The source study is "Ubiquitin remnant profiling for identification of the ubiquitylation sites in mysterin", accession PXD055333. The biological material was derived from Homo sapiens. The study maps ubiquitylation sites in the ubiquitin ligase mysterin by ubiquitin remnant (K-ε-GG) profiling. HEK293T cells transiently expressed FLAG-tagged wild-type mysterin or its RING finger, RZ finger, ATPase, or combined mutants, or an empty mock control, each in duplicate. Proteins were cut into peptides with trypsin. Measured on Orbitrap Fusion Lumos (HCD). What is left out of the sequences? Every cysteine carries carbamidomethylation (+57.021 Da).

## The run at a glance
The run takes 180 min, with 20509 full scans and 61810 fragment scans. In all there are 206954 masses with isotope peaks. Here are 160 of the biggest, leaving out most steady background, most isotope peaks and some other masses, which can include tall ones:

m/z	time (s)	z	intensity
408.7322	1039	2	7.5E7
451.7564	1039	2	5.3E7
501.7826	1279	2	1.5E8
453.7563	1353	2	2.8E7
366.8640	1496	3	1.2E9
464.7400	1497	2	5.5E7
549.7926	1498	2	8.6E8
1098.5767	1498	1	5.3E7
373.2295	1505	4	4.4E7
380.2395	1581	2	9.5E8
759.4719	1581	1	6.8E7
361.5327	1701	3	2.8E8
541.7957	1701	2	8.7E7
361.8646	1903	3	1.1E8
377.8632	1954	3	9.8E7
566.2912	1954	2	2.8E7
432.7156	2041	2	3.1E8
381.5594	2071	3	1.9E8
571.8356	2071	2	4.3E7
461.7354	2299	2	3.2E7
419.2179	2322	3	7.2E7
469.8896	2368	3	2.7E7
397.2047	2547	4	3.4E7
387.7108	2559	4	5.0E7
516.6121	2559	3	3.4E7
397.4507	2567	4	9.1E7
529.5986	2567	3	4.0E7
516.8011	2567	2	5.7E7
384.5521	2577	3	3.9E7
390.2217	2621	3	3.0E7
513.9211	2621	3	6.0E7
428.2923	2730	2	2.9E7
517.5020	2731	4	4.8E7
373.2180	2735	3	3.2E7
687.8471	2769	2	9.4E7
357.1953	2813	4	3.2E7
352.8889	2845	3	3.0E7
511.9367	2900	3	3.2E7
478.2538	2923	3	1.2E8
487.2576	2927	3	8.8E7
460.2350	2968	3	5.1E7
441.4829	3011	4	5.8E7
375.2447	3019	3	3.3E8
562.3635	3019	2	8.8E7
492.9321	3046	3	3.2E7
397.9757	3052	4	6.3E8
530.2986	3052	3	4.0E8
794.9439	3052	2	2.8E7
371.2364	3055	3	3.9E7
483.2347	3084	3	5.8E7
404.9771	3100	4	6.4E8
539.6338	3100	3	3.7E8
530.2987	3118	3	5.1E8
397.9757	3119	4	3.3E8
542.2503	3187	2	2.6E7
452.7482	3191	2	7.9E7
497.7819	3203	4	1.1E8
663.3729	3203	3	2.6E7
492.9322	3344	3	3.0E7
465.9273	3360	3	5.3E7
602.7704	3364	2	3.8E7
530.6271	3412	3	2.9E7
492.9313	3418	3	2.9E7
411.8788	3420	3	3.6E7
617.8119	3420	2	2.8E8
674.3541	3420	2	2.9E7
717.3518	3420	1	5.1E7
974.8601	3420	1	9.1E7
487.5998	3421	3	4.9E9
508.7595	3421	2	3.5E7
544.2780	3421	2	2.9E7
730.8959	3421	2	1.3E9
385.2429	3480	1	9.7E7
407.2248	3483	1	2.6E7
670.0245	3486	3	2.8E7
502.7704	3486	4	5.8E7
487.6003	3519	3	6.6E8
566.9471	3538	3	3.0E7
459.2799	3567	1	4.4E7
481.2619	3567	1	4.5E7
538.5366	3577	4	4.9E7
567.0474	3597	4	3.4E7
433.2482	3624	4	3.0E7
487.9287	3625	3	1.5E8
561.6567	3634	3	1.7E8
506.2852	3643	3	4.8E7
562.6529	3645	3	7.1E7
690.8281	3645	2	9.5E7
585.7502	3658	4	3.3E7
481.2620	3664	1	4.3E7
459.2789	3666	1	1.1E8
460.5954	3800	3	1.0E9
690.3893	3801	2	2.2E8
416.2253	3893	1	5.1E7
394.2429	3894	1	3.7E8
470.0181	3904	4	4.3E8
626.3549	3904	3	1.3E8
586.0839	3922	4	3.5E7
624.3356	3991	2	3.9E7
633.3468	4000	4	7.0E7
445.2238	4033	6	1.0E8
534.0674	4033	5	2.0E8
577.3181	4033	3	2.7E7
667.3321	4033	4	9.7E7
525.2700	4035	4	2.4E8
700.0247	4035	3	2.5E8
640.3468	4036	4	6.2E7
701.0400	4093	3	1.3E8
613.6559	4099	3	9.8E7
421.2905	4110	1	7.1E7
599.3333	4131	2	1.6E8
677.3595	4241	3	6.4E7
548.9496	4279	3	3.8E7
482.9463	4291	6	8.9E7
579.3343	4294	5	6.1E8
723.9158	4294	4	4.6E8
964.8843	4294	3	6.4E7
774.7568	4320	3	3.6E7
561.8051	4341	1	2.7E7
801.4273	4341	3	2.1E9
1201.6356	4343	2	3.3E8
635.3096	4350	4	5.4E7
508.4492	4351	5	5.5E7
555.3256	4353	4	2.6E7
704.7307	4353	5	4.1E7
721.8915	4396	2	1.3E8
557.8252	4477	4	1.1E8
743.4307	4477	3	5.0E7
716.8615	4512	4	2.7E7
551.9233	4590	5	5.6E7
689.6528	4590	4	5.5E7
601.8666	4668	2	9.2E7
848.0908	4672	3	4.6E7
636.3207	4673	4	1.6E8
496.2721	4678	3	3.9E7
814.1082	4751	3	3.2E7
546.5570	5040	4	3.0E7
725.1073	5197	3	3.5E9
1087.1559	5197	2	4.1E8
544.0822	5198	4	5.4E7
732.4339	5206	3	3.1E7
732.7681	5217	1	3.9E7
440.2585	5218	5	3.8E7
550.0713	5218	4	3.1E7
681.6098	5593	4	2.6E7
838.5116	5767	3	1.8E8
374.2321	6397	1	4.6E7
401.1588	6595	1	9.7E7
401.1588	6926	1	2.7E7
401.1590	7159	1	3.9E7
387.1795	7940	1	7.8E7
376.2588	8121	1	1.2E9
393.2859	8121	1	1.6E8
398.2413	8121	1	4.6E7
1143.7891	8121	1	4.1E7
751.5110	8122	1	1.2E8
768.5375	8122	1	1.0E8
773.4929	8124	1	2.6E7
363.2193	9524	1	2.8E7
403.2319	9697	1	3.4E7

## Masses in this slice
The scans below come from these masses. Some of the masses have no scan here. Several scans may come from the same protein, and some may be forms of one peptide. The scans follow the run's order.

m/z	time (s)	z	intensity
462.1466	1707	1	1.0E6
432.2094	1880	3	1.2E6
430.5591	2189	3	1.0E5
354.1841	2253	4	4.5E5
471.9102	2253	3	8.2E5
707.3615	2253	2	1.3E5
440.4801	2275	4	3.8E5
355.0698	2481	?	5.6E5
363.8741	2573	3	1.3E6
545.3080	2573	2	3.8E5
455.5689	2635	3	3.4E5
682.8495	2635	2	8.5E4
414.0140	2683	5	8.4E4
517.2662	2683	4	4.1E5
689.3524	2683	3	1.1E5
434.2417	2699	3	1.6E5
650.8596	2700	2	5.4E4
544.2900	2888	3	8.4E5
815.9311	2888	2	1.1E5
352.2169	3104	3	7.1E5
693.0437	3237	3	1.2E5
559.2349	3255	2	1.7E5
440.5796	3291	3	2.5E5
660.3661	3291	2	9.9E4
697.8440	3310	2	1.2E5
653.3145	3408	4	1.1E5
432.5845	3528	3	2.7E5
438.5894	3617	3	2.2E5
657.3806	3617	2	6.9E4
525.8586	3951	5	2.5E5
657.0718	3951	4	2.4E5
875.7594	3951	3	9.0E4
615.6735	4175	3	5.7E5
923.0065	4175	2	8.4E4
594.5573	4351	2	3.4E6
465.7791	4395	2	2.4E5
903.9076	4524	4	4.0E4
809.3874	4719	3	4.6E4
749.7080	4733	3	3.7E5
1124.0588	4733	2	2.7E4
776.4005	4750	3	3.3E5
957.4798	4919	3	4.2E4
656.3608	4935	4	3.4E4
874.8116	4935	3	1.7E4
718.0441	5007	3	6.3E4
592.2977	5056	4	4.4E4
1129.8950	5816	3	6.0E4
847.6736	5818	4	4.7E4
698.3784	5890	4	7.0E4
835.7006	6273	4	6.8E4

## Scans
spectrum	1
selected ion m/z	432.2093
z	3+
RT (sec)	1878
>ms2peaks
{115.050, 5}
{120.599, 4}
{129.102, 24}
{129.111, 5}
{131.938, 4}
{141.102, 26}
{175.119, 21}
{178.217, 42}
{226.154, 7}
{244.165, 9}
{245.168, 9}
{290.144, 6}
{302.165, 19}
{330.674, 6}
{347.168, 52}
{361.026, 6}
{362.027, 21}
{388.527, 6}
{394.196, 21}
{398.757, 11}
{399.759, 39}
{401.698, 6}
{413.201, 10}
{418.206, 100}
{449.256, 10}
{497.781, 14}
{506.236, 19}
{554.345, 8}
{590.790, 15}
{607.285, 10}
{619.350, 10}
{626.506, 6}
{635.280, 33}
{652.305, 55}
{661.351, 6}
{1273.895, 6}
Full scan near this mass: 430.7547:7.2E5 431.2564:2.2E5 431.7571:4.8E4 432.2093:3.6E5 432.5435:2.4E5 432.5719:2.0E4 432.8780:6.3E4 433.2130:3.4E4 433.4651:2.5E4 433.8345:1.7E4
Top candidate: RFDSEK(gg)AGDR
Confidence: 0.99
Interpreted peaks: 418.206 y(4), 347.168 y(3), 635.280 b(5), 175.119 y(1), 506.236 b(4), 607.285 a(5), 330.674 y(5) 2+, 290.144 y(2), 129.111 a(1)

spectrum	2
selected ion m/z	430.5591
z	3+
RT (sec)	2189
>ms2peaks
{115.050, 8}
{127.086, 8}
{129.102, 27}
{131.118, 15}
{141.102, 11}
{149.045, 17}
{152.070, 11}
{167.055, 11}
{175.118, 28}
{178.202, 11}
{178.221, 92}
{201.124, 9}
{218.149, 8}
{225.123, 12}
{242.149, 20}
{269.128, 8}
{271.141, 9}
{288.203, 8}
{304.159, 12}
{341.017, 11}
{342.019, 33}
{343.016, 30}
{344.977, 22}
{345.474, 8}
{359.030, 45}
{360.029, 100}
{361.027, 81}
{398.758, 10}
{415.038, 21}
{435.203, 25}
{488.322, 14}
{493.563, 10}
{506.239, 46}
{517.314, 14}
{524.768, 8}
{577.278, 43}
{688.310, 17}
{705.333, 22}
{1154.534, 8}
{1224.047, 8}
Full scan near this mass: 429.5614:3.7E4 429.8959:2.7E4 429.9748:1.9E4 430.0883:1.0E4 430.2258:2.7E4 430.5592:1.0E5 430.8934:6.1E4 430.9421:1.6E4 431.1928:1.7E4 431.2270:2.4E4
Top candidate: LQTK(gg)QAAMER
Confidence: 0.99
Interpreted peaks: 506.239 y(4), 577.278 y(5), 175.118 y(1), 435.203 y(3), 705.333 y(6), 242.149 b(2), 688.310 y(6)-NH3, 225.123 b(2)-NH3, 304.159 y(2), 271.141 int QAA, 524.768 y(8) 2+

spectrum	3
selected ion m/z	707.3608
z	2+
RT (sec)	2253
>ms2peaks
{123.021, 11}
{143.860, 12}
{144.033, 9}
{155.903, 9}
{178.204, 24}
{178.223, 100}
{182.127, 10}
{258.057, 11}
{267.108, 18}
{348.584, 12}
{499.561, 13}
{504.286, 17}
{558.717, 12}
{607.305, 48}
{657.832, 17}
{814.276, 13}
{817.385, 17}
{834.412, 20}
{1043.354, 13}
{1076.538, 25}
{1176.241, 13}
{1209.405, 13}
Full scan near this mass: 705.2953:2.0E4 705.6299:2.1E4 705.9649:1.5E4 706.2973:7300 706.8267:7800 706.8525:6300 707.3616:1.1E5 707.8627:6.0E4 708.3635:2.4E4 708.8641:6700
Top candidate: VTHELQAMK(gg)DK
Confidence: 0.60
Other possibilities: VTHELQAMKDK(gg) (confidence 0.35)
The peaks do not settle the modification site.
Interpreted peaks, assuming the first: 607.305 y(9) 2+, 1076.538 y(8), 834.412 y(6), 657.832 y(10) 2+, 504.286 y(3), 817.385 y(6)-NH3

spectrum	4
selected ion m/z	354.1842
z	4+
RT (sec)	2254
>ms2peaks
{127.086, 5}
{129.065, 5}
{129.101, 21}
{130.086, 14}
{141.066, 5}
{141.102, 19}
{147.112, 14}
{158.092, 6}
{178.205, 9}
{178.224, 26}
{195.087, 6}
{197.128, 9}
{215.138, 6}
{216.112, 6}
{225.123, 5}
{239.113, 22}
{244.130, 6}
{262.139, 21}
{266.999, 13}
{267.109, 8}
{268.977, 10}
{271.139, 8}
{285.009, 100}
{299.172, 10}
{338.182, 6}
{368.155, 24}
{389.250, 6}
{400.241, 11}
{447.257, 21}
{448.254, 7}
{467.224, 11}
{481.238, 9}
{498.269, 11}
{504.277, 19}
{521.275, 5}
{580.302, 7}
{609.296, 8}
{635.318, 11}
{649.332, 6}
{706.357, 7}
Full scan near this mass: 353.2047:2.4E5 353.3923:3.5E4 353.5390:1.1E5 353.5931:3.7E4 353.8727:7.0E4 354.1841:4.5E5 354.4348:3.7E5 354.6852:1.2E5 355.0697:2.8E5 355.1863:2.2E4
Top candidate: VTHELQAMK(gg)DK
Confidence: 0.99
Interpreted peaks: 368.155 int THE, 129.101 y(1)-H2O, 262.139 y(2), 504.277 y(3), 147.112 y(1), 130.086 y(1)-NH3, 467.224 b(4), 635.318 y(4), 481.238 int THEL, 706.357 y(5), 244.130 y(2)-H2O, 338.182 b(3)

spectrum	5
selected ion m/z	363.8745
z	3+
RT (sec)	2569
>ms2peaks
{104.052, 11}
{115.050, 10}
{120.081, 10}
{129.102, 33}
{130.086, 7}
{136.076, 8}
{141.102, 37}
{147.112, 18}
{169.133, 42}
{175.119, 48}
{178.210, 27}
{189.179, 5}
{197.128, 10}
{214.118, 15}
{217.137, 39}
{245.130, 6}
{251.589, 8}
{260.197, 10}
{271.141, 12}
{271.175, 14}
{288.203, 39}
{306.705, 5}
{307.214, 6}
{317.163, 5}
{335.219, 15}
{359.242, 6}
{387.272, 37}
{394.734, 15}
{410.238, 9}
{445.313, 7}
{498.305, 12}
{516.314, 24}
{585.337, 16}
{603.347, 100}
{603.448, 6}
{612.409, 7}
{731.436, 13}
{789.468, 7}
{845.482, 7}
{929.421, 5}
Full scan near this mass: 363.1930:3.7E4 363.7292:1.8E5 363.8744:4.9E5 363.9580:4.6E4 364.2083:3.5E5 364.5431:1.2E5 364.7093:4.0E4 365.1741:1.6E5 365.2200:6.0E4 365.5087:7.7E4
Top candidate: IMK(gg)SEVLR
Confidence: 0.99
Interpreted peaks: 603.347 y(5), 175.119 y(1), 288.203 y(2), 217.137 a(2), 387.272 y(3), 516.314 y(4), 585.337 y(5)-H2O, 271.175 y(2)-NH3, 498.305 y(4)-H2O, 104.052 immonium M, 845.482 y(6), 245.130 b(2)

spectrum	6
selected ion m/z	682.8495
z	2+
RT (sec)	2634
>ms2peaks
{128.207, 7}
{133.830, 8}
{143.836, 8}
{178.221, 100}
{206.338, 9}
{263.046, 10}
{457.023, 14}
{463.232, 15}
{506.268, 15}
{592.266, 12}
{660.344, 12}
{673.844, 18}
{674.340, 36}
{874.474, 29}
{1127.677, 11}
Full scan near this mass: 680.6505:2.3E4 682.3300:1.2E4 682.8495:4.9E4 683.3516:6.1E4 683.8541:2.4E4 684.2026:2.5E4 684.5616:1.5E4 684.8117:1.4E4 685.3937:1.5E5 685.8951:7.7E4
Top candidate: (pyro)-QIEHTLNEK(gg)R
Confidence: 0.90
Interpreted peaks: 674.340 prec-NH3 2+, 874.474 y(6), 673.844 prec-H2O 2+, 506.268 y(7) 2+, 592.266 b(5), 660.344 y(4)

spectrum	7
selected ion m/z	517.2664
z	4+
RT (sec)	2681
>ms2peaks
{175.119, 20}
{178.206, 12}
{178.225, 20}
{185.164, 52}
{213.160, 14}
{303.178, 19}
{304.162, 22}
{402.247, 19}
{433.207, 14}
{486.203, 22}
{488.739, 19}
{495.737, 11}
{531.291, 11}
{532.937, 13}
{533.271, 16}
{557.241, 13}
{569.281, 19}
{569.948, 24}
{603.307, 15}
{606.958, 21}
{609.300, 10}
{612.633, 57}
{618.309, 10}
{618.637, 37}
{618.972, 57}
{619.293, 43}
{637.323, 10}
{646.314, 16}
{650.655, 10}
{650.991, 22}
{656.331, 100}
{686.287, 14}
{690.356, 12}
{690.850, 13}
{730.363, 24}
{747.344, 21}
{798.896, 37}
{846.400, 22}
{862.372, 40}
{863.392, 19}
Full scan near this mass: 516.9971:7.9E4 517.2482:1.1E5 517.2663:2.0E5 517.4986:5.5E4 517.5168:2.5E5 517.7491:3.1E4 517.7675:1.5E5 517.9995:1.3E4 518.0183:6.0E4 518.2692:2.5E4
Top candidate: VLEQHK(gg)LNKDQWEER
Confidence: 0.98
Interpreted peaks: 656.331 y(14) 3+, 618.972 y(13) 3+ 13C, 185.164 a(2), 619.293 y(4), 862.372 y(6), 618.637 y(13) 3+, 798.896 y(11) 2+, 730.363 y(10) 2+, 304.162 y(2), 747.344 y(5), 175.119 y(1), 533.271 y(11) 3+ 13C, 213.160 b(2), 433.207 y(3), 532.937 y(11) 3+, 495.737 y(7) 2+, 609.300 y(9) 2+

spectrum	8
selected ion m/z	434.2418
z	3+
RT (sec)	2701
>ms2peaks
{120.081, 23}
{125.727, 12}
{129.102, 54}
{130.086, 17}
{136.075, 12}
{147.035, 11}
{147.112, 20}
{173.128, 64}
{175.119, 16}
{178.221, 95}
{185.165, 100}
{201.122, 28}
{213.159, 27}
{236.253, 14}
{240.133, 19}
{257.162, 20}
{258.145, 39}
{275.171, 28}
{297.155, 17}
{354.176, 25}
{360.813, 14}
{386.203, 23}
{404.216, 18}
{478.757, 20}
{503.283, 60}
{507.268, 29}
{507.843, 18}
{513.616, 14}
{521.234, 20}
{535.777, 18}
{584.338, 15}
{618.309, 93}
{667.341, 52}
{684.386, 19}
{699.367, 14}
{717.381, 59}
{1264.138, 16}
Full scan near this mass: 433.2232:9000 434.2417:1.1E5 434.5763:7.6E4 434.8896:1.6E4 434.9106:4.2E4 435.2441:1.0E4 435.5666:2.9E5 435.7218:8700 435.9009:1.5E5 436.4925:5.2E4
Top candidate: VLEK(gg)VDVEQK
Confidence: 0.99
Interpreted peaks: 185.165 a(2), 618.309 y(5), 503.283 y(4), 717.381 y(6), 129.102 y(1)-H2O, 258.145 y(2)-NH3, 275.171 y(2), 213.159 b(2), 386.203 y(3)-H2O, 147.112 y(1), 257.162 y(2)-H2O, 535.777 y(8)-H2O 2+, 404.216 y(3), 130.086 y(1)-NH3, 584.338 b(4), 699.367 y(6)-H2O

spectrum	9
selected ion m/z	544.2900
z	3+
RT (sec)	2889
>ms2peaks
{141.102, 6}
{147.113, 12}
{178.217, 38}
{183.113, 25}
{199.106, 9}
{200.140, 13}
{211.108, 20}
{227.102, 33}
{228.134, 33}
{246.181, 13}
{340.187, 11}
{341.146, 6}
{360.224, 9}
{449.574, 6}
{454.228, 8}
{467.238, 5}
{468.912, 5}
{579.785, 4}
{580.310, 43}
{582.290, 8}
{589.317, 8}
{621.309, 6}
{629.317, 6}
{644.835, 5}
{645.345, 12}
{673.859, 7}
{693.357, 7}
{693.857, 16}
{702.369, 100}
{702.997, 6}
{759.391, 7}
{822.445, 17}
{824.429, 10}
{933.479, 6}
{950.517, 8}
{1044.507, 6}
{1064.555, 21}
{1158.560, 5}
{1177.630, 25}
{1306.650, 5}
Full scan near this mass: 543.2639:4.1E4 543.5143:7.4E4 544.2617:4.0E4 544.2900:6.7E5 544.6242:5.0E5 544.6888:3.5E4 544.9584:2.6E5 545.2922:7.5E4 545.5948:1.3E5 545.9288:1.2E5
Top candidate: INPELNQK(gg)GYNVK
Confidence: 0.99
Interpreted peaks: 702.369 y(11) 2+, 580.310 y(5), 227.102 int PE, 228.134 b(2), 1177.630 y(9), 1064.555 y(8), 211.108 b(2)-NH3, 822.445 y(6), 693.857 y(11)-NH3 2+, 246.181 y(2), 200.140 a(2), 147.113 y(1), 340.187 int PEL, 824.429 int PELNQK(gg), 360.224 y(3), 199.106 int PE-CO, 454.228 b(4), 589.317 y(9) 2+, 582.290 int PELNQ, 950.517 y(7), 759.391 y(12) 2+, 933.479 y(7)-NH3, 341.146 int NPE, 467.238 y(7)-NH3 2+, 644.835 y(10)-H2O 2+

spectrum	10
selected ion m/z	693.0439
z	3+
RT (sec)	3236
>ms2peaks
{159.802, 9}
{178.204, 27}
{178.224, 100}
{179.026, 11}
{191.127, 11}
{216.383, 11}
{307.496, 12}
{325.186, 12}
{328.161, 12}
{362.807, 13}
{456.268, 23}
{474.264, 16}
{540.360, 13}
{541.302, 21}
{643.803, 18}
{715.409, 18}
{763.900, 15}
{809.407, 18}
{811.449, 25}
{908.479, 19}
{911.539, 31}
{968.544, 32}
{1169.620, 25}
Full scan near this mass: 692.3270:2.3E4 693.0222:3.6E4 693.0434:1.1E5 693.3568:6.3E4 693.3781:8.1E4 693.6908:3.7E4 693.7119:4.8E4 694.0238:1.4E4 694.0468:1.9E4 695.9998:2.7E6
Top candidate: K(gg)QAVGPGGVNSGPVQIVNNK
Confidence: 0.90
Interpreted peaks: 968.544 y(9), 911.539 y(8), 1169.620 y(11), 456.268 y(8) 2+, 541.302 b(4), 908.479 b(9), 809.407 b(8), 715.409 y(6), 474.264 y(4), 328.161 int VNN, 325.186 int PVQ

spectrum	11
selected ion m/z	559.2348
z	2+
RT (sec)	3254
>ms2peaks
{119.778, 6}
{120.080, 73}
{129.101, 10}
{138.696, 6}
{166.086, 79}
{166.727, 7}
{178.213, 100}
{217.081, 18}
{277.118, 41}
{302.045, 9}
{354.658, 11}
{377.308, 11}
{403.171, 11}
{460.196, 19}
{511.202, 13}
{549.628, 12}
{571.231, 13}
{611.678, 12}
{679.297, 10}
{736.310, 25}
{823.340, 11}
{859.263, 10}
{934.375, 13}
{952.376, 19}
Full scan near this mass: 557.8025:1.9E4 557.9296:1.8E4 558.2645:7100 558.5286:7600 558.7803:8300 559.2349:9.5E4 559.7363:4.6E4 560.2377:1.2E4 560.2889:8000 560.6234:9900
Top candidate: CGK(gg)EFSEF
Confidence: 0.99
Interpreted peaks: 166.086 y(1), 120.080 immonium F, 277.118 y(2)-H2O, 736.310 b(5), 460.196 b(3), 952.376 b(7), 217.081 int SE, 934.375 b(7)-H2O, 571.231 b(4)-H2O, 403.171 b(6)-H2O 2+, 823.340 b(6)

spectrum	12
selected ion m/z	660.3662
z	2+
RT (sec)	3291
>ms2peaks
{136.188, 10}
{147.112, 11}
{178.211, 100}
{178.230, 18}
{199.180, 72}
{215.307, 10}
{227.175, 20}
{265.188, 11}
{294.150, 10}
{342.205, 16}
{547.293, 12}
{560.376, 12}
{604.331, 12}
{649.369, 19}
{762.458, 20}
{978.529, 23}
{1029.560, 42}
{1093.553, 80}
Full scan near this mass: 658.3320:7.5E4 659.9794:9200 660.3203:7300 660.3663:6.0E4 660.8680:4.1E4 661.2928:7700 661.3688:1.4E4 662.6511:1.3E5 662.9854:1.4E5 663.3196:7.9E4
Top candidate: LLDSEIK(gg)IM(ox)K
Confidence: 0.99
Interpreted peaks: 1093.553 y(8), 199.180 a(2), 1029.560 y(8)-CH4SO, 978.529 y(7), 227.175 b(2), 762.458 y(5), 649.369 y(4), 342.205 b(3), 147.112 y(1), 294.150 y(2)

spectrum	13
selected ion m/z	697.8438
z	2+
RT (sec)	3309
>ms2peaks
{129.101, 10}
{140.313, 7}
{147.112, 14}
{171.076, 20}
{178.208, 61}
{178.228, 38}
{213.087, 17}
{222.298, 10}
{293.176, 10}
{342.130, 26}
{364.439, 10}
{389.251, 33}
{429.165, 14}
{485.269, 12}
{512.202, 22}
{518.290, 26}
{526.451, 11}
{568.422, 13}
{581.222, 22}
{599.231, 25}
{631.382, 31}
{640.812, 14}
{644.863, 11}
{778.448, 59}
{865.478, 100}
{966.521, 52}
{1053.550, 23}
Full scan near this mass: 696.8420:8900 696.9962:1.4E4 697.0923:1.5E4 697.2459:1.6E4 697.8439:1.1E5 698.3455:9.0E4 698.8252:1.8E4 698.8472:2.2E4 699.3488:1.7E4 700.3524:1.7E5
Top candidate: (pyro)-QTESTSFLEK(gg)K
Confidence: 0.98
Interpreted peaks: 865.478 y(6), 778.448 y(5), 966.521 y(7), 389.251 y(2), 631.382 y(4), 518.290 y(3), 342.130 b(3), 599.231 b(6)-H2O, 1053.550 y(8), 512.202 b(5)-H2O, 213.087 b(2), 147.112 y(1), 429.165 b(4), 485.269 int LEK(gg), 129.101 y(1)-H2O

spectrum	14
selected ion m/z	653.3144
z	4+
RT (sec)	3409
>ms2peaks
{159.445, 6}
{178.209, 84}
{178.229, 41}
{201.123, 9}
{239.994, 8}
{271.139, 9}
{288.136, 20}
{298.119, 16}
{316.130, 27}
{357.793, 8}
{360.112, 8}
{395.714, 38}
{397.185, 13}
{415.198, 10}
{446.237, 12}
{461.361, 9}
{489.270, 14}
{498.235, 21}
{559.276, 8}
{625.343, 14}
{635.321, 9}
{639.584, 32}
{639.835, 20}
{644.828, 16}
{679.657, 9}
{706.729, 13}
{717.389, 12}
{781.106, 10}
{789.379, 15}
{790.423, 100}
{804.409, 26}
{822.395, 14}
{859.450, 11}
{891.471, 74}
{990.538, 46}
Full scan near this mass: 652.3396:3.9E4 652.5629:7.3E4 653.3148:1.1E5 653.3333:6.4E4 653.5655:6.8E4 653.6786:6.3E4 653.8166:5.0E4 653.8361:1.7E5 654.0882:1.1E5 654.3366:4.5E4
Top candidate: VK(gg)AM(ox)EVDERPTEQYSDIGGLDK
Confidence: 0.60
Interpreted peaks: 804.409 y(8), 489.270 y(5), 822.395 b(13) 2+, 717.389 y(7)

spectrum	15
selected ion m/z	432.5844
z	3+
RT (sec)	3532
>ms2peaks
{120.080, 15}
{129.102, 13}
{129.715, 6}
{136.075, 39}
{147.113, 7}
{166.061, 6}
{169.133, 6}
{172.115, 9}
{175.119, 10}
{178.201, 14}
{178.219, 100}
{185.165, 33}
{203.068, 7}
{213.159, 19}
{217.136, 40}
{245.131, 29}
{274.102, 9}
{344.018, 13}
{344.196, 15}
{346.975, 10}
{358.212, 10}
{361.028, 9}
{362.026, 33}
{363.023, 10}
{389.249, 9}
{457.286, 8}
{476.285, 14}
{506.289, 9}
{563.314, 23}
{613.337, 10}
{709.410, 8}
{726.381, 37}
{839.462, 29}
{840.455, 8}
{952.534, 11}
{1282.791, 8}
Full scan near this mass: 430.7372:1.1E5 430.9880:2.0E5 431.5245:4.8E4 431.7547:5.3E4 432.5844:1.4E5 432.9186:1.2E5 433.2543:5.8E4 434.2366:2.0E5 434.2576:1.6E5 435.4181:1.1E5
Top candidate: VLMLLYSSK(gg)K
Confidence: 0.99
Interpreted peaks: 136.075 immonium Y, 726.381 y(5), 185.165 a(2), 839.462 y(6), 563.314 y(4), 213.159 b(2), 344.196 b(3), 476.285 y(3), 129.102 y(1)-H2O, 952.534 y(7), 389.249 y(2), 457.286 b(4), 147.113 y(1)

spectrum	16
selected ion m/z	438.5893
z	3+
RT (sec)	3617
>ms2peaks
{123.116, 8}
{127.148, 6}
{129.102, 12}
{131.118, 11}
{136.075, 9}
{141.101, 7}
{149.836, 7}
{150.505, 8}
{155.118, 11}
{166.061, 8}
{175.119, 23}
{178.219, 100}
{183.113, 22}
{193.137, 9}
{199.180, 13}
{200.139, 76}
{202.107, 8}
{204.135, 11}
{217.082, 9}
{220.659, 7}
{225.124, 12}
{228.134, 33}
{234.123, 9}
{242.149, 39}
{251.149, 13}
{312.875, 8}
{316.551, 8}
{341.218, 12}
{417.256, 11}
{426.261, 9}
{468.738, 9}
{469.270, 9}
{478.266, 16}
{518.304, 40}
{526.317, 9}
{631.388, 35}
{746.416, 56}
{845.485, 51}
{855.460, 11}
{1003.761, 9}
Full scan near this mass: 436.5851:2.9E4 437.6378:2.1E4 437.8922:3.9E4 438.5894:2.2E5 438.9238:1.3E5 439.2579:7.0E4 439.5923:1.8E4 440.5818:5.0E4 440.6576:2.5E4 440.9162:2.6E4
Top candidate: NLLQVDLTK(gg)R
Confidence: 0.99
Interpreted peaks: 200.139 a(2), 746.416 y(5), 845.485 y(6), 518.304 y(3), 242.149 int LQ, 631.388 y(4), 228.134 b(2), 175.119 y(1), 478.266 y(7)-H2O 2+, 341.218 b(3), 417.256 y(2)

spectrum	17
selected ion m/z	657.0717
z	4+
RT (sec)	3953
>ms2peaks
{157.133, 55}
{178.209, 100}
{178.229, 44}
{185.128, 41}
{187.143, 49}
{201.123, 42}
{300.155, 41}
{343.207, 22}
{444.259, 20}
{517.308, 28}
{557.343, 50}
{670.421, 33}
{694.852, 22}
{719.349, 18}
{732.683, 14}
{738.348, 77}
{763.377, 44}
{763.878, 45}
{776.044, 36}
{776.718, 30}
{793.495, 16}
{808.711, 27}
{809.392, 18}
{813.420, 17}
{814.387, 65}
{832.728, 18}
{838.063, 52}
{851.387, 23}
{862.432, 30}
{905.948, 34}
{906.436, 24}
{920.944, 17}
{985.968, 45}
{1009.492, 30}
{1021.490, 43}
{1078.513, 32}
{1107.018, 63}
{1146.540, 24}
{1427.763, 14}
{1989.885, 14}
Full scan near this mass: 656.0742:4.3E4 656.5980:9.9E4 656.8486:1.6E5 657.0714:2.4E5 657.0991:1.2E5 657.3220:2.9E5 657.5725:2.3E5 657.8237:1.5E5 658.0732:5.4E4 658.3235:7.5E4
Top candidate: IADLGNACWVHK(gg)HFTEDIQTR
Confidence: 0.99
Interpreted peaks: 738.348 y(17) 3+, 814.387 y(19) 3+, 1107.018 y(17) 2+, 157.133 a(2), 838.063 y(20) 3+, 763.878 y(11) 2+ 13C, 985.968 y(14) 2+, 763.377 y(11) 2+, 1021.490 y(15) 2+, 185.128 b(2), 300.155 b(3), 776.044 y(18) 3+, 905.948 y(13) 2+, 1078.513 y(16) 2+, 862.432 y(7), 1009.492 y(8), 517.308 y(4), 1146.540 y(9), 694.852 y(10) 2+, 719.349 y(16) 3+

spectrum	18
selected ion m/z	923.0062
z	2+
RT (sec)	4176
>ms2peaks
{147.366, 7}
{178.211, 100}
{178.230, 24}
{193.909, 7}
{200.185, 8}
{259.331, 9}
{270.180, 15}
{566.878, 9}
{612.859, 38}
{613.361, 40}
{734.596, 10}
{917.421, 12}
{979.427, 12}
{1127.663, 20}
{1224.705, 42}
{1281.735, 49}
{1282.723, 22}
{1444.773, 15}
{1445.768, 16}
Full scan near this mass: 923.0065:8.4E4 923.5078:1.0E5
Top candidate: GVLMYGPPGTGK(gg)TLLAR
Confidence: 0.90
Interpreted peaks: 1281.735 y(12), 1224.705 y(11), 613.361 y(11) 2+ 13C, 612.859 y(11) 2+, 1127.663 y(10), 1445.768 y(13) 13C, 270.180 b(3), 1444.773 y(13)

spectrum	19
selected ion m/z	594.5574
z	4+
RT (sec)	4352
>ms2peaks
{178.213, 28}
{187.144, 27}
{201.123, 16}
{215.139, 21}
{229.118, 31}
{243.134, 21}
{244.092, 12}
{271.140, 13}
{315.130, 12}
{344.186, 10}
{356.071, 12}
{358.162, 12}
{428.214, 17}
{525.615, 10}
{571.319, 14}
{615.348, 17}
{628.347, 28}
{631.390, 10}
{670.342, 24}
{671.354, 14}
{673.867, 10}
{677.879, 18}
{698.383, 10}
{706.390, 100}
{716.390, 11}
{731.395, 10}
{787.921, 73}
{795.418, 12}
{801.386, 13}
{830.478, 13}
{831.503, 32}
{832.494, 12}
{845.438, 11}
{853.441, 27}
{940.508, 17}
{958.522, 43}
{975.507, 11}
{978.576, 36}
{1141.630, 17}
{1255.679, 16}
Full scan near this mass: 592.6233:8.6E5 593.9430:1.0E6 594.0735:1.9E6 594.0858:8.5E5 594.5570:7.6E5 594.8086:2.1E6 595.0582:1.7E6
Top candidate: IAQDLEMYGVNYFSIKNK(gg)K
Confidence: 0.55
Other possibilities: IAQDLEMYGVNYFSIK(gg)NKK (confidence 0.40)
The peaks do not settle the modification site.
Interpreted peaks, assuming the first: 706.390 y(11) 2+, 787.921 y(12) 2+, 978.576 y(7), 831.503 y(6), 229.118 int DL, 628.347 y(9) 2+, 853.441 y(13) 2+, 670.342 b(6), 215.139 int LE-CO, 243.134 int LE, 677.879 y(10) 2+, 1141.630 y(8), 428.214 b(4), 201.123 int SI, 1255.679 y(9), 571.319 y(8) 2+, 801.386 b(7), 271.140 int GVN, 244.092 int QD, 315.130 int AQD, 358.162 int DLE, 525.615 y(12) 3+, 631.390 y(4)

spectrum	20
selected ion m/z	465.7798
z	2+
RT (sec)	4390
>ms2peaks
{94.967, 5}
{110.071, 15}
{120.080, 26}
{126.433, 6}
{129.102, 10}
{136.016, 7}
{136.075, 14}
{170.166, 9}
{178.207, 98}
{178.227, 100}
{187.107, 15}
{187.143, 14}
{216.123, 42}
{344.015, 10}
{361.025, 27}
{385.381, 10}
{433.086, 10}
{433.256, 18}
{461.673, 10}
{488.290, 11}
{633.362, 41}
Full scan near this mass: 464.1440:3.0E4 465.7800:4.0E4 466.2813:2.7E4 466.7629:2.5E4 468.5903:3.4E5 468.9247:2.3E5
Top candidate: none found

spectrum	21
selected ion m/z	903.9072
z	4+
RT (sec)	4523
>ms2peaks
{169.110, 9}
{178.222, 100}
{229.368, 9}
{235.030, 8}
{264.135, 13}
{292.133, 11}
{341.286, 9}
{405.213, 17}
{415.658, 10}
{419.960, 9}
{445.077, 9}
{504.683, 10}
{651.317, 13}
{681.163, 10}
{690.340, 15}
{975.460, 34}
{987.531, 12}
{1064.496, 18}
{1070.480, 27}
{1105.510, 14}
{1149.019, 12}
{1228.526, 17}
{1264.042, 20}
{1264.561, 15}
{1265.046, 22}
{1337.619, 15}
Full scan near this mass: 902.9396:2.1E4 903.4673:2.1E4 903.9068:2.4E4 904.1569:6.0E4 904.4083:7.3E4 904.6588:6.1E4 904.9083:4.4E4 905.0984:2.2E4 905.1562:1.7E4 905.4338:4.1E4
Top candidate: QYLPGNEQGVACSGSDPSWK(gg)CICTLSGFHSR
Confidence: 0.90
Interpreted peaks: 975.460 y(15) 2+, 1264.042 y(21) 2+, 1064.496 y(9), 405.213 b(3), 1228.526 y(20) 2+, 690.340 y(6), 1337.619 y(11), 264.135 a(2), 292.133 b(2)

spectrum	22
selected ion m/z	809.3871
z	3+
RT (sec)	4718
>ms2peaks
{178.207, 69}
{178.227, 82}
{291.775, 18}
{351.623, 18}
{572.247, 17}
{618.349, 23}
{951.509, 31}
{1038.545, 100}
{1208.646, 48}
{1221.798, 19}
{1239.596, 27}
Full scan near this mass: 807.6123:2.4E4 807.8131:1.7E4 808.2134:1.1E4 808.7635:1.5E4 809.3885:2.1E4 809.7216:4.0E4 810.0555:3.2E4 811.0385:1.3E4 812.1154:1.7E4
Top candidate: EGHVK(gg)MCDFGISGYLVDSVAK
Confidence: 0.60
Interpreted peaks: 1038.545 y(10), 1208.646 y(12), 951.509 y(9), 618.349 y(6)

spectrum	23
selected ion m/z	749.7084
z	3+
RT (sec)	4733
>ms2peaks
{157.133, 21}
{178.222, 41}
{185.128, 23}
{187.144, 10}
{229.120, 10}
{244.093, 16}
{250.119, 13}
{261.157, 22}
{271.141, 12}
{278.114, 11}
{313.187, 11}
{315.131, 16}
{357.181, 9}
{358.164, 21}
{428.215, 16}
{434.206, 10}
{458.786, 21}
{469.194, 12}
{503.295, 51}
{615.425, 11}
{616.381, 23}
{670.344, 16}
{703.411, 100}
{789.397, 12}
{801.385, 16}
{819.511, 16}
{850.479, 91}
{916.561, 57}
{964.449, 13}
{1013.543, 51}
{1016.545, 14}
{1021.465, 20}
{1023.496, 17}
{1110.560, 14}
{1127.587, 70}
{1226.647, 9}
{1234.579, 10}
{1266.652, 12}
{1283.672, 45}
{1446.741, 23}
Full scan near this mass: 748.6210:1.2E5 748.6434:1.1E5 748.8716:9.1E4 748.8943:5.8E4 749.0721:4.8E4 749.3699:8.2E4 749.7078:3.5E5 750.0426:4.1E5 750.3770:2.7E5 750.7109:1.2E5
Top candidate: IAQDLEMYGVNYFSIK(gg)NK
Confidence: 0.99
Interpreted peaks: 703.411 y(5), 850.479 y(6), 1127.587 y(8), 503.295 y(3), 1013.543 y(7), 1283.672 y(10), 185.128 b(2), 616.381 y(4), 1446.741 y(11), 261.157 y(2), 157.133 a(2), 358.164 int DLE, 1021.465 b(9), 1023.496 y(16)-NH3 2+, 315.131 int AQD, 244.093 int QD, 801.385 b(7), 670.344 b(6), 428.215 b(4), 1110.560 y(8)-NH3, 250.119 int NY-CO, 964.449 b(8), 1266.652 y(10)-NH3, 271.141 int GVN, 789.397 y(12) 2+, 278.114 int NY, 313.187 b(3), 434.206 int YGVN, 1234.579 b(11), 229.120 int DL, 1226.647 y(9)

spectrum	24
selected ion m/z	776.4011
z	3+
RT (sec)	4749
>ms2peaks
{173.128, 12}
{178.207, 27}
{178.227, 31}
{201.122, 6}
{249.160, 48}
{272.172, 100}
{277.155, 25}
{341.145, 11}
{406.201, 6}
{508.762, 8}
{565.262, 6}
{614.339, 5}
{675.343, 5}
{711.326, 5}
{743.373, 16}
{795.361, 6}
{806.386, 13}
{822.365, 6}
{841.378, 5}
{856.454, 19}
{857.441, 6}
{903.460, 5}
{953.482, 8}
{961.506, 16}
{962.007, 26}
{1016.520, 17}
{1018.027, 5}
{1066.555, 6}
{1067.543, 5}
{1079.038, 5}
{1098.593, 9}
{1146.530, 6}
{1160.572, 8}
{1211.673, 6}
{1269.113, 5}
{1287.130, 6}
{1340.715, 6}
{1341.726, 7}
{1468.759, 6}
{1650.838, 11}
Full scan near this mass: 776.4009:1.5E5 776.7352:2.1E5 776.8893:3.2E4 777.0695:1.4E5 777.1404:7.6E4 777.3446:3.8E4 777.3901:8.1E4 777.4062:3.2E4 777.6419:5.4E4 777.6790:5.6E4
Top candidate: LYEPDQLQELK(gg)IENLDPR
Confidence: 0.99
Interpreted peaks: 272.172 y(2), 249.160 a(2), 962.007 b(15)-H2O 2+, 277.155 b(2), 856.454 y(7), 743.373 y(6), 961.506 y(15) 2+, 341.145 int PDQ, 1098.593 y(8), 1341.726 y(10) 13C, 1340.715 y(10), 857.441 b(13) 2+, 1211.673 y(9), 406.201 b(3)

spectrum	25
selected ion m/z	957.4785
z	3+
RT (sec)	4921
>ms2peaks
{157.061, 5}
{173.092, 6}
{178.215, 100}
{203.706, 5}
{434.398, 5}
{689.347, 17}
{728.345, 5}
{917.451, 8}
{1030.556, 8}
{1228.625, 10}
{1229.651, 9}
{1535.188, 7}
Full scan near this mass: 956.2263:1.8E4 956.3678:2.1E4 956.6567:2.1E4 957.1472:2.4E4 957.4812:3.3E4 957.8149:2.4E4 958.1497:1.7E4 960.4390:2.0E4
Top candidate: TAEPLLDK(gg)ESISENPTLDLPCSIGR with an M+1 precursor
Confidence: 0.55
Interpreted peaks: 689.347 y(6), 1228.625 y(11), 917.451 y(8), 173.092 b(2)

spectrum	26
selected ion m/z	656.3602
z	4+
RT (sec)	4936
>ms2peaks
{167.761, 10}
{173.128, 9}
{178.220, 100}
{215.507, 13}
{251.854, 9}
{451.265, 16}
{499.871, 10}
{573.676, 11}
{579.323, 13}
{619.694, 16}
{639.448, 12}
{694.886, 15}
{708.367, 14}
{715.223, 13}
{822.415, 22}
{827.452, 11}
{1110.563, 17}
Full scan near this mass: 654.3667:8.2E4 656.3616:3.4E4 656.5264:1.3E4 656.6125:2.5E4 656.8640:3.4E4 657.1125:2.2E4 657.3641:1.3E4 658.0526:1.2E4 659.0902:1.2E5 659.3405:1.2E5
Top candidate: IIHTDIK(gg)PENILLSVNEQYIR
Confidence: 0.90
Interpreted peaks: 822.415 y(6), 451.265 y(3), 694.886 b(11) 2+, 708.367 y(5), 579.323 y(4)

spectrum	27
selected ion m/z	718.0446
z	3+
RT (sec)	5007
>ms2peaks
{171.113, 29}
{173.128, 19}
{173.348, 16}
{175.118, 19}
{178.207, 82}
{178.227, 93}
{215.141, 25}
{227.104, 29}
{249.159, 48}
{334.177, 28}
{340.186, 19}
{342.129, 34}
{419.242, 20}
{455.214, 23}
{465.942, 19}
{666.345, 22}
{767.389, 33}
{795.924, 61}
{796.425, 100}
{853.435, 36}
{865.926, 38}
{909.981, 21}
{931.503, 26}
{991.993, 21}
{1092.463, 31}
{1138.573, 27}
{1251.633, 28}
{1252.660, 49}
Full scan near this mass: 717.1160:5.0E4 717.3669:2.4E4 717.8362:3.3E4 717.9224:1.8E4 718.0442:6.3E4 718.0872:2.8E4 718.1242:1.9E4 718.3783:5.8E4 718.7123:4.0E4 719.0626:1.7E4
Top candidate: GIYIDPEILEK(gg)TGVAEYK
Confidence: 0.90
Interpreted peaks: 796.425 y(13) 2+ 13C, 795.924 y(13) 2+, 853.435 y(14) 2+, 342.129 int DPE, 767.389 y(7), 171.113 b(2), 334.177 b(3), 1251.633 y(10), 1138.573 y(9), 455.214 int IDPE, 666.345 y(6), 909.981 y(15) 2+, 340.186 int PEI

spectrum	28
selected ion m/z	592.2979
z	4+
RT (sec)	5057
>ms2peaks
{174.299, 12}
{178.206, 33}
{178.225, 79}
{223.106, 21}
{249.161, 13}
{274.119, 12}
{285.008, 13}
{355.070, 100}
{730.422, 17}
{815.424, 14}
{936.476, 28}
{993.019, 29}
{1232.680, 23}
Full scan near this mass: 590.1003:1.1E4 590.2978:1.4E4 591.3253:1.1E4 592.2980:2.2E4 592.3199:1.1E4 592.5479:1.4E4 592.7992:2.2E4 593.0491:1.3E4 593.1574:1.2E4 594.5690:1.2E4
Top candidate: MSYLELMEHPFFTLHK(gg)TK
Confidence: 0.50
Other possibilities: MSYLELMEHPFFTLHKTK(gg) (confidence 0.05)
The peaks do not settle the modification site.
Interpreted peaks, assuming the first: 993.019 y(15) 2+, 936.476 y(14) 2+, 1232.680 y(9), 815.424 y(12) 2+

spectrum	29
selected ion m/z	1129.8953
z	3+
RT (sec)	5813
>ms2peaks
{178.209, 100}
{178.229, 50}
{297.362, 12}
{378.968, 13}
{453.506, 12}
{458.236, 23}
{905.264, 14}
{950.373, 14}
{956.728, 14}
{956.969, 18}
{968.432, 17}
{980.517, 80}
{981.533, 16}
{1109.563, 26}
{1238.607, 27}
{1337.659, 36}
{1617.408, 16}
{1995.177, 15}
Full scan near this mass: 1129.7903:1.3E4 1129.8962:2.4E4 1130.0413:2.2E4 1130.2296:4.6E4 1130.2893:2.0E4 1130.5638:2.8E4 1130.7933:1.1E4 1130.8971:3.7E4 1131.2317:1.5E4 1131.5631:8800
Top candidate: FPYESWGTPFQQLK(gg)QVVEEPSPQLPADR
Confidence: 0.60
Interpreted peaks: 980.517 y(9), 1337.659 y(12), 1238.607 y(11), 1109.563 y(10), 458.236 y(4), 968.432 b(8)

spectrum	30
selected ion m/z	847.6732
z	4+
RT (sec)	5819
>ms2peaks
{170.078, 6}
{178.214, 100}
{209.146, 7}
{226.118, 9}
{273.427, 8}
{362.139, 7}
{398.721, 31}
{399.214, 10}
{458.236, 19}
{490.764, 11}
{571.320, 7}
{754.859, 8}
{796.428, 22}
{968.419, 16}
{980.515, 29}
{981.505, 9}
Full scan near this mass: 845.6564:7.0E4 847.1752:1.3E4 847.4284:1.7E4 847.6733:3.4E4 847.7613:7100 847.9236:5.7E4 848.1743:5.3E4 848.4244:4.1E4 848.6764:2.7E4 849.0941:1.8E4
Top candidate: FPYESWGTPFQQLK(gg)QVVEEPSPQLPADR
Confidence: 0.60
Interpreted peaks: 398.721 y(7) 2+, 980.515 y(9), 796.428 y(7), 458.236 y(4), 968.419 b(8), 490.764 y(9) 2+, 226.118 int PQ, 571.320 y(5)

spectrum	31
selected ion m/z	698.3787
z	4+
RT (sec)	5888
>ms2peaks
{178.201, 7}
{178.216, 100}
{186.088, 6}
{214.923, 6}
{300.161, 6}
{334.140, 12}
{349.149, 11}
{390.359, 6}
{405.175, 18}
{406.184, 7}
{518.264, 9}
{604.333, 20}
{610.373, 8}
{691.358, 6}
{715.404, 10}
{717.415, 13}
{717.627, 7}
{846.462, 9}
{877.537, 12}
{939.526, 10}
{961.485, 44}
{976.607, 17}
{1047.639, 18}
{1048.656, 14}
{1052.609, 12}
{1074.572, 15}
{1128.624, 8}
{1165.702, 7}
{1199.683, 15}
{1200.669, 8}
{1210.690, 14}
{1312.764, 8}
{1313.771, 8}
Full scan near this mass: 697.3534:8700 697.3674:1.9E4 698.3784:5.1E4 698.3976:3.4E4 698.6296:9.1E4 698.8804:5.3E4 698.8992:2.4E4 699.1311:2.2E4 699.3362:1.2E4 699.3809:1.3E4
Top candidate: DAFALAK(gg)EKAPSIIFIDELDAIGTK
Confidence: 0.45
Other possibilities: DAFALAKEK(gg)APSIIFIDELDAIGTK (confidence 0.40)
The peaks do not settle the modification site.
Interpreted peaks, assuming the first: 961.485 y(9), 604.333 y(6), 405.175 b(4), 1074.572 y(10), 717.415 y(7), 334.140 b(3), 715.404 y(13)-H2O 2+, 846.462 y(8), 518.264 b(5), 1128.624 y(20)-NH3 2+

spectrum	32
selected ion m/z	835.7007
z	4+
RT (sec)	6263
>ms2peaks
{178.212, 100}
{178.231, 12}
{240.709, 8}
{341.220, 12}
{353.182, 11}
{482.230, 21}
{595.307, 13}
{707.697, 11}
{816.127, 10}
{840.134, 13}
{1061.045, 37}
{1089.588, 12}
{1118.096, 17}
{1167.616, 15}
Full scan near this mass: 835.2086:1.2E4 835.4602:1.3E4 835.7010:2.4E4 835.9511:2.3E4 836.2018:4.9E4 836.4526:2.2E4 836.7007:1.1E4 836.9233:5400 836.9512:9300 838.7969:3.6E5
Top candidate: (pyro)-QIQELVEAIVLPMNHK(gg)EKFENLGIQPPK
Confidence: 0.30
Other possibilities: (pyro)-QIQELVEAIVLPMNHKEK(gg)FENLGIQPPK (confidence 0.25)
The peaks do not settle the modification site.
Interpreted peaks, assuming the first: 1061.045 y(17) 2+, 482.230 b(4), 595.307 b(5), 1089.588 b(10)-NH3, 341.220 y(3), 707.697 y(17) 3+, 353.182 b(3), 816.127 y(20) 3+

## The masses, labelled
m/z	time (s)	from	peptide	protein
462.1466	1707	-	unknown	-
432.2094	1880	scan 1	RFDSEK(gg)AGDR	PSMC3
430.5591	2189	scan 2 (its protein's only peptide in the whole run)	LQTK(gg)QAAMER	EBNA1BP2 (rests on one peptide)
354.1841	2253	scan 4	VTHELQAMK(gg)DK	PSMC3
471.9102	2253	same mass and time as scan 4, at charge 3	VTHELQAMK(gg)DK	PSMC3
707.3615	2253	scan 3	VTHELQAMK(gg)DK (site uncertain)	PSMC3
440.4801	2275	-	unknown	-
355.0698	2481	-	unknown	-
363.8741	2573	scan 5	IMK(gg)SEVLR	PSMC3
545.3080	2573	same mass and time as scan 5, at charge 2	IMK(gg)SEVLR	PSMC3
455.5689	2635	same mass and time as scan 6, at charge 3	(pyro)-QIEHTLNEK(gg)R	PRKACA (or a close relative)
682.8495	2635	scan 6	(pyro)-QIEHTLNEK(gg)R	PRKACA (or a close relative)
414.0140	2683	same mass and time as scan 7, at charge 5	VLEQHK(gg)LNKDQWEER	MSN
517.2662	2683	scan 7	VLEQHK(gg)LNKDQWEER	MSN
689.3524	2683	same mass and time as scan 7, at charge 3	VLEQHK(gg)LNKDQWEER	MSN
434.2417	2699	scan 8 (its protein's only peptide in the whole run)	VLEK(gg)VDVEQK	CHP1 (rests on one peptide)
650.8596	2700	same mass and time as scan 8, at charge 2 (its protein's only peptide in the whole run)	VLEK(gg)VDVEQK	CHP1 (rests on one peptide)
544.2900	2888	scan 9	INPELNQK(gg)GYNVK	MAP2K3
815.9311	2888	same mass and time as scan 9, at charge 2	INPELNQK(gg)GYNVK	MAP2K3
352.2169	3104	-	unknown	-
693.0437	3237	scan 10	K(gg)QAVGPGGVNSGPVQIVNNK	PTOV1
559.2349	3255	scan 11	CGK(gg)EFSEF	PRKACA
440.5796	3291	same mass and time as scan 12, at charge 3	LLDSEIK(gg)IM(ox)K	PSMC3
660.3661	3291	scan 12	LLDSEIK(gg)IM(ox)K	PSMC3
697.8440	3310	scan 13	(pyro)-QTESTSFLEK(gg)K	PSMA6
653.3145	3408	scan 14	VK(gg)AM(ox)EVDERPTEQYSDIGGLDK (uncertain)	PSMC3, if the peptide is right
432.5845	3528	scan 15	VLMLLYSSK(gg)K	PTOV1 (or a close relative)
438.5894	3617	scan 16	NLLQVDLTK(gg)R	PRKACA (or a close relative)
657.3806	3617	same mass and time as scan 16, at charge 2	NLLQVDLTK(gg)R	PRKACA (or a close relative)
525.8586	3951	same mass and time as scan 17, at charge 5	IADLGNACWVHK(gg)HFTEDIQTR	SRPK1 (or a close relative)
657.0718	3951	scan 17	IADLGNACWVHK(gg)HFTEDIQTR	SRPK1 (or a close relative)
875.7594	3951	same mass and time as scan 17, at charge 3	IADLGNACWVHK(gg)HFTEDIQTR	SRPK1 (or a close relative)
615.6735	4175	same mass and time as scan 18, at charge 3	GVLMYGPPGTGK(gg)TLLAR	PSMC3
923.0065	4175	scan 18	GVLMYGPPGTGK(gg)TLLAR	PSMC3
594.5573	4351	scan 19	IAQDLEMYGVNYFSIKNK(gg)K (site uncertain)	MSN
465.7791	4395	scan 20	unknown	-
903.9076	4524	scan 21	QYLPGNEQGVACSGSDPSWK(gg)CICTLSGFHSR	CIAO1
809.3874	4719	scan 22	EGHVK(gg)MCDFGISGYLVDSVAK (uncertain)	MAP2K3, if the peptide is right
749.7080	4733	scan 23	IAQDLEMYGVNYFSIK(gg)NK	MSN
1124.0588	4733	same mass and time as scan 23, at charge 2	IAQDLEMYGVNYFSIK(gg)NK	MSN
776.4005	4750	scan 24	LYEPDQLQELK(gg)IENLDPR	FAM120A
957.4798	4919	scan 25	TAEPLLDK(gg)ESISENPTLDLPCSIGR with an M+1 precursor (uncertain)	MTF2, if the peptide is right
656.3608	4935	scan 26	IIHTDIK(gg)PENILLSVNEQYIR	SRPK1
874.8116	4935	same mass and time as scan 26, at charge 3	IIHTDIK(gg)PENILLSVNEQYIR	SRPK1
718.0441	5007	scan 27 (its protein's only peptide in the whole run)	GIYIDPEILEK(gg)TGVAEYK	CENPI (rests on one peptide)
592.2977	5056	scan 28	MSYLELMEHPFFTLHK(gg)TK (uncertain)	MAP2K3, if the peptide is right
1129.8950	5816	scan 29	FPYESWGTPFQQLK(gg)QVVEEPSPQLPADR (uncertain)	MAP2K3, if the peptide is right
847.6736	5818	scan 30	FPYESWGTPFQQLK(gg)QVVEEPSPQLPADR (uncertain)	MAP2K3, if the peptide is right
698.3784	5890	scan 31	DAFALAK(gg)EKAPSIIFIDELDAIGTK (site uncertain)	PSMC3
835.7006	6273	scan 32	(pyro)-QIQELVEAIVLPMNHK(gg)EKFENLGIQPPK (only a guess)	PSMC3, if the peptide is right

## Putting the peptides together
- Scans 1, 3, 4, 5, 12, 18 and 31: 6 peptides of 26S proteasome regulatory subunit 6A (PSMC3, P17980). These scans cover residues 47-72, 222-238 and 270-304 of its 439 residues. Scans 14 and 32 may belong here too.
- Scans 6, 11 and 16: 3 peptides of cAMP-dependent protein kinase catalytic subunit alpha (PRKACA, P17612). These scans cover residues 85-94, 272-281 and 344-351 of its 351 residues. 2 of the peptides could also come from a close relative.
- Scans 7, 19 and 23: 3 peptides of Moesin (MSN, P26038). These scans cover residues 157-171 and 194-212 of its 577 residues.
- Scans 10 and 15: 2 peptides of Prostate tumor-overexpressed gene 1 protein (PTOV1, Q86YD1). These scans cover residues 202-211 and 237-256 of its 416 residues. 1 of the peptides could also come from a close relative.
- Scans 17 and 26: 2 peptides of SRSF protein kinase 1 (SRPK1, Q96SB4). These scans cover residues 209-229 and 495-515 of its 655 residues. 1 of the peptides could also come from a close relative.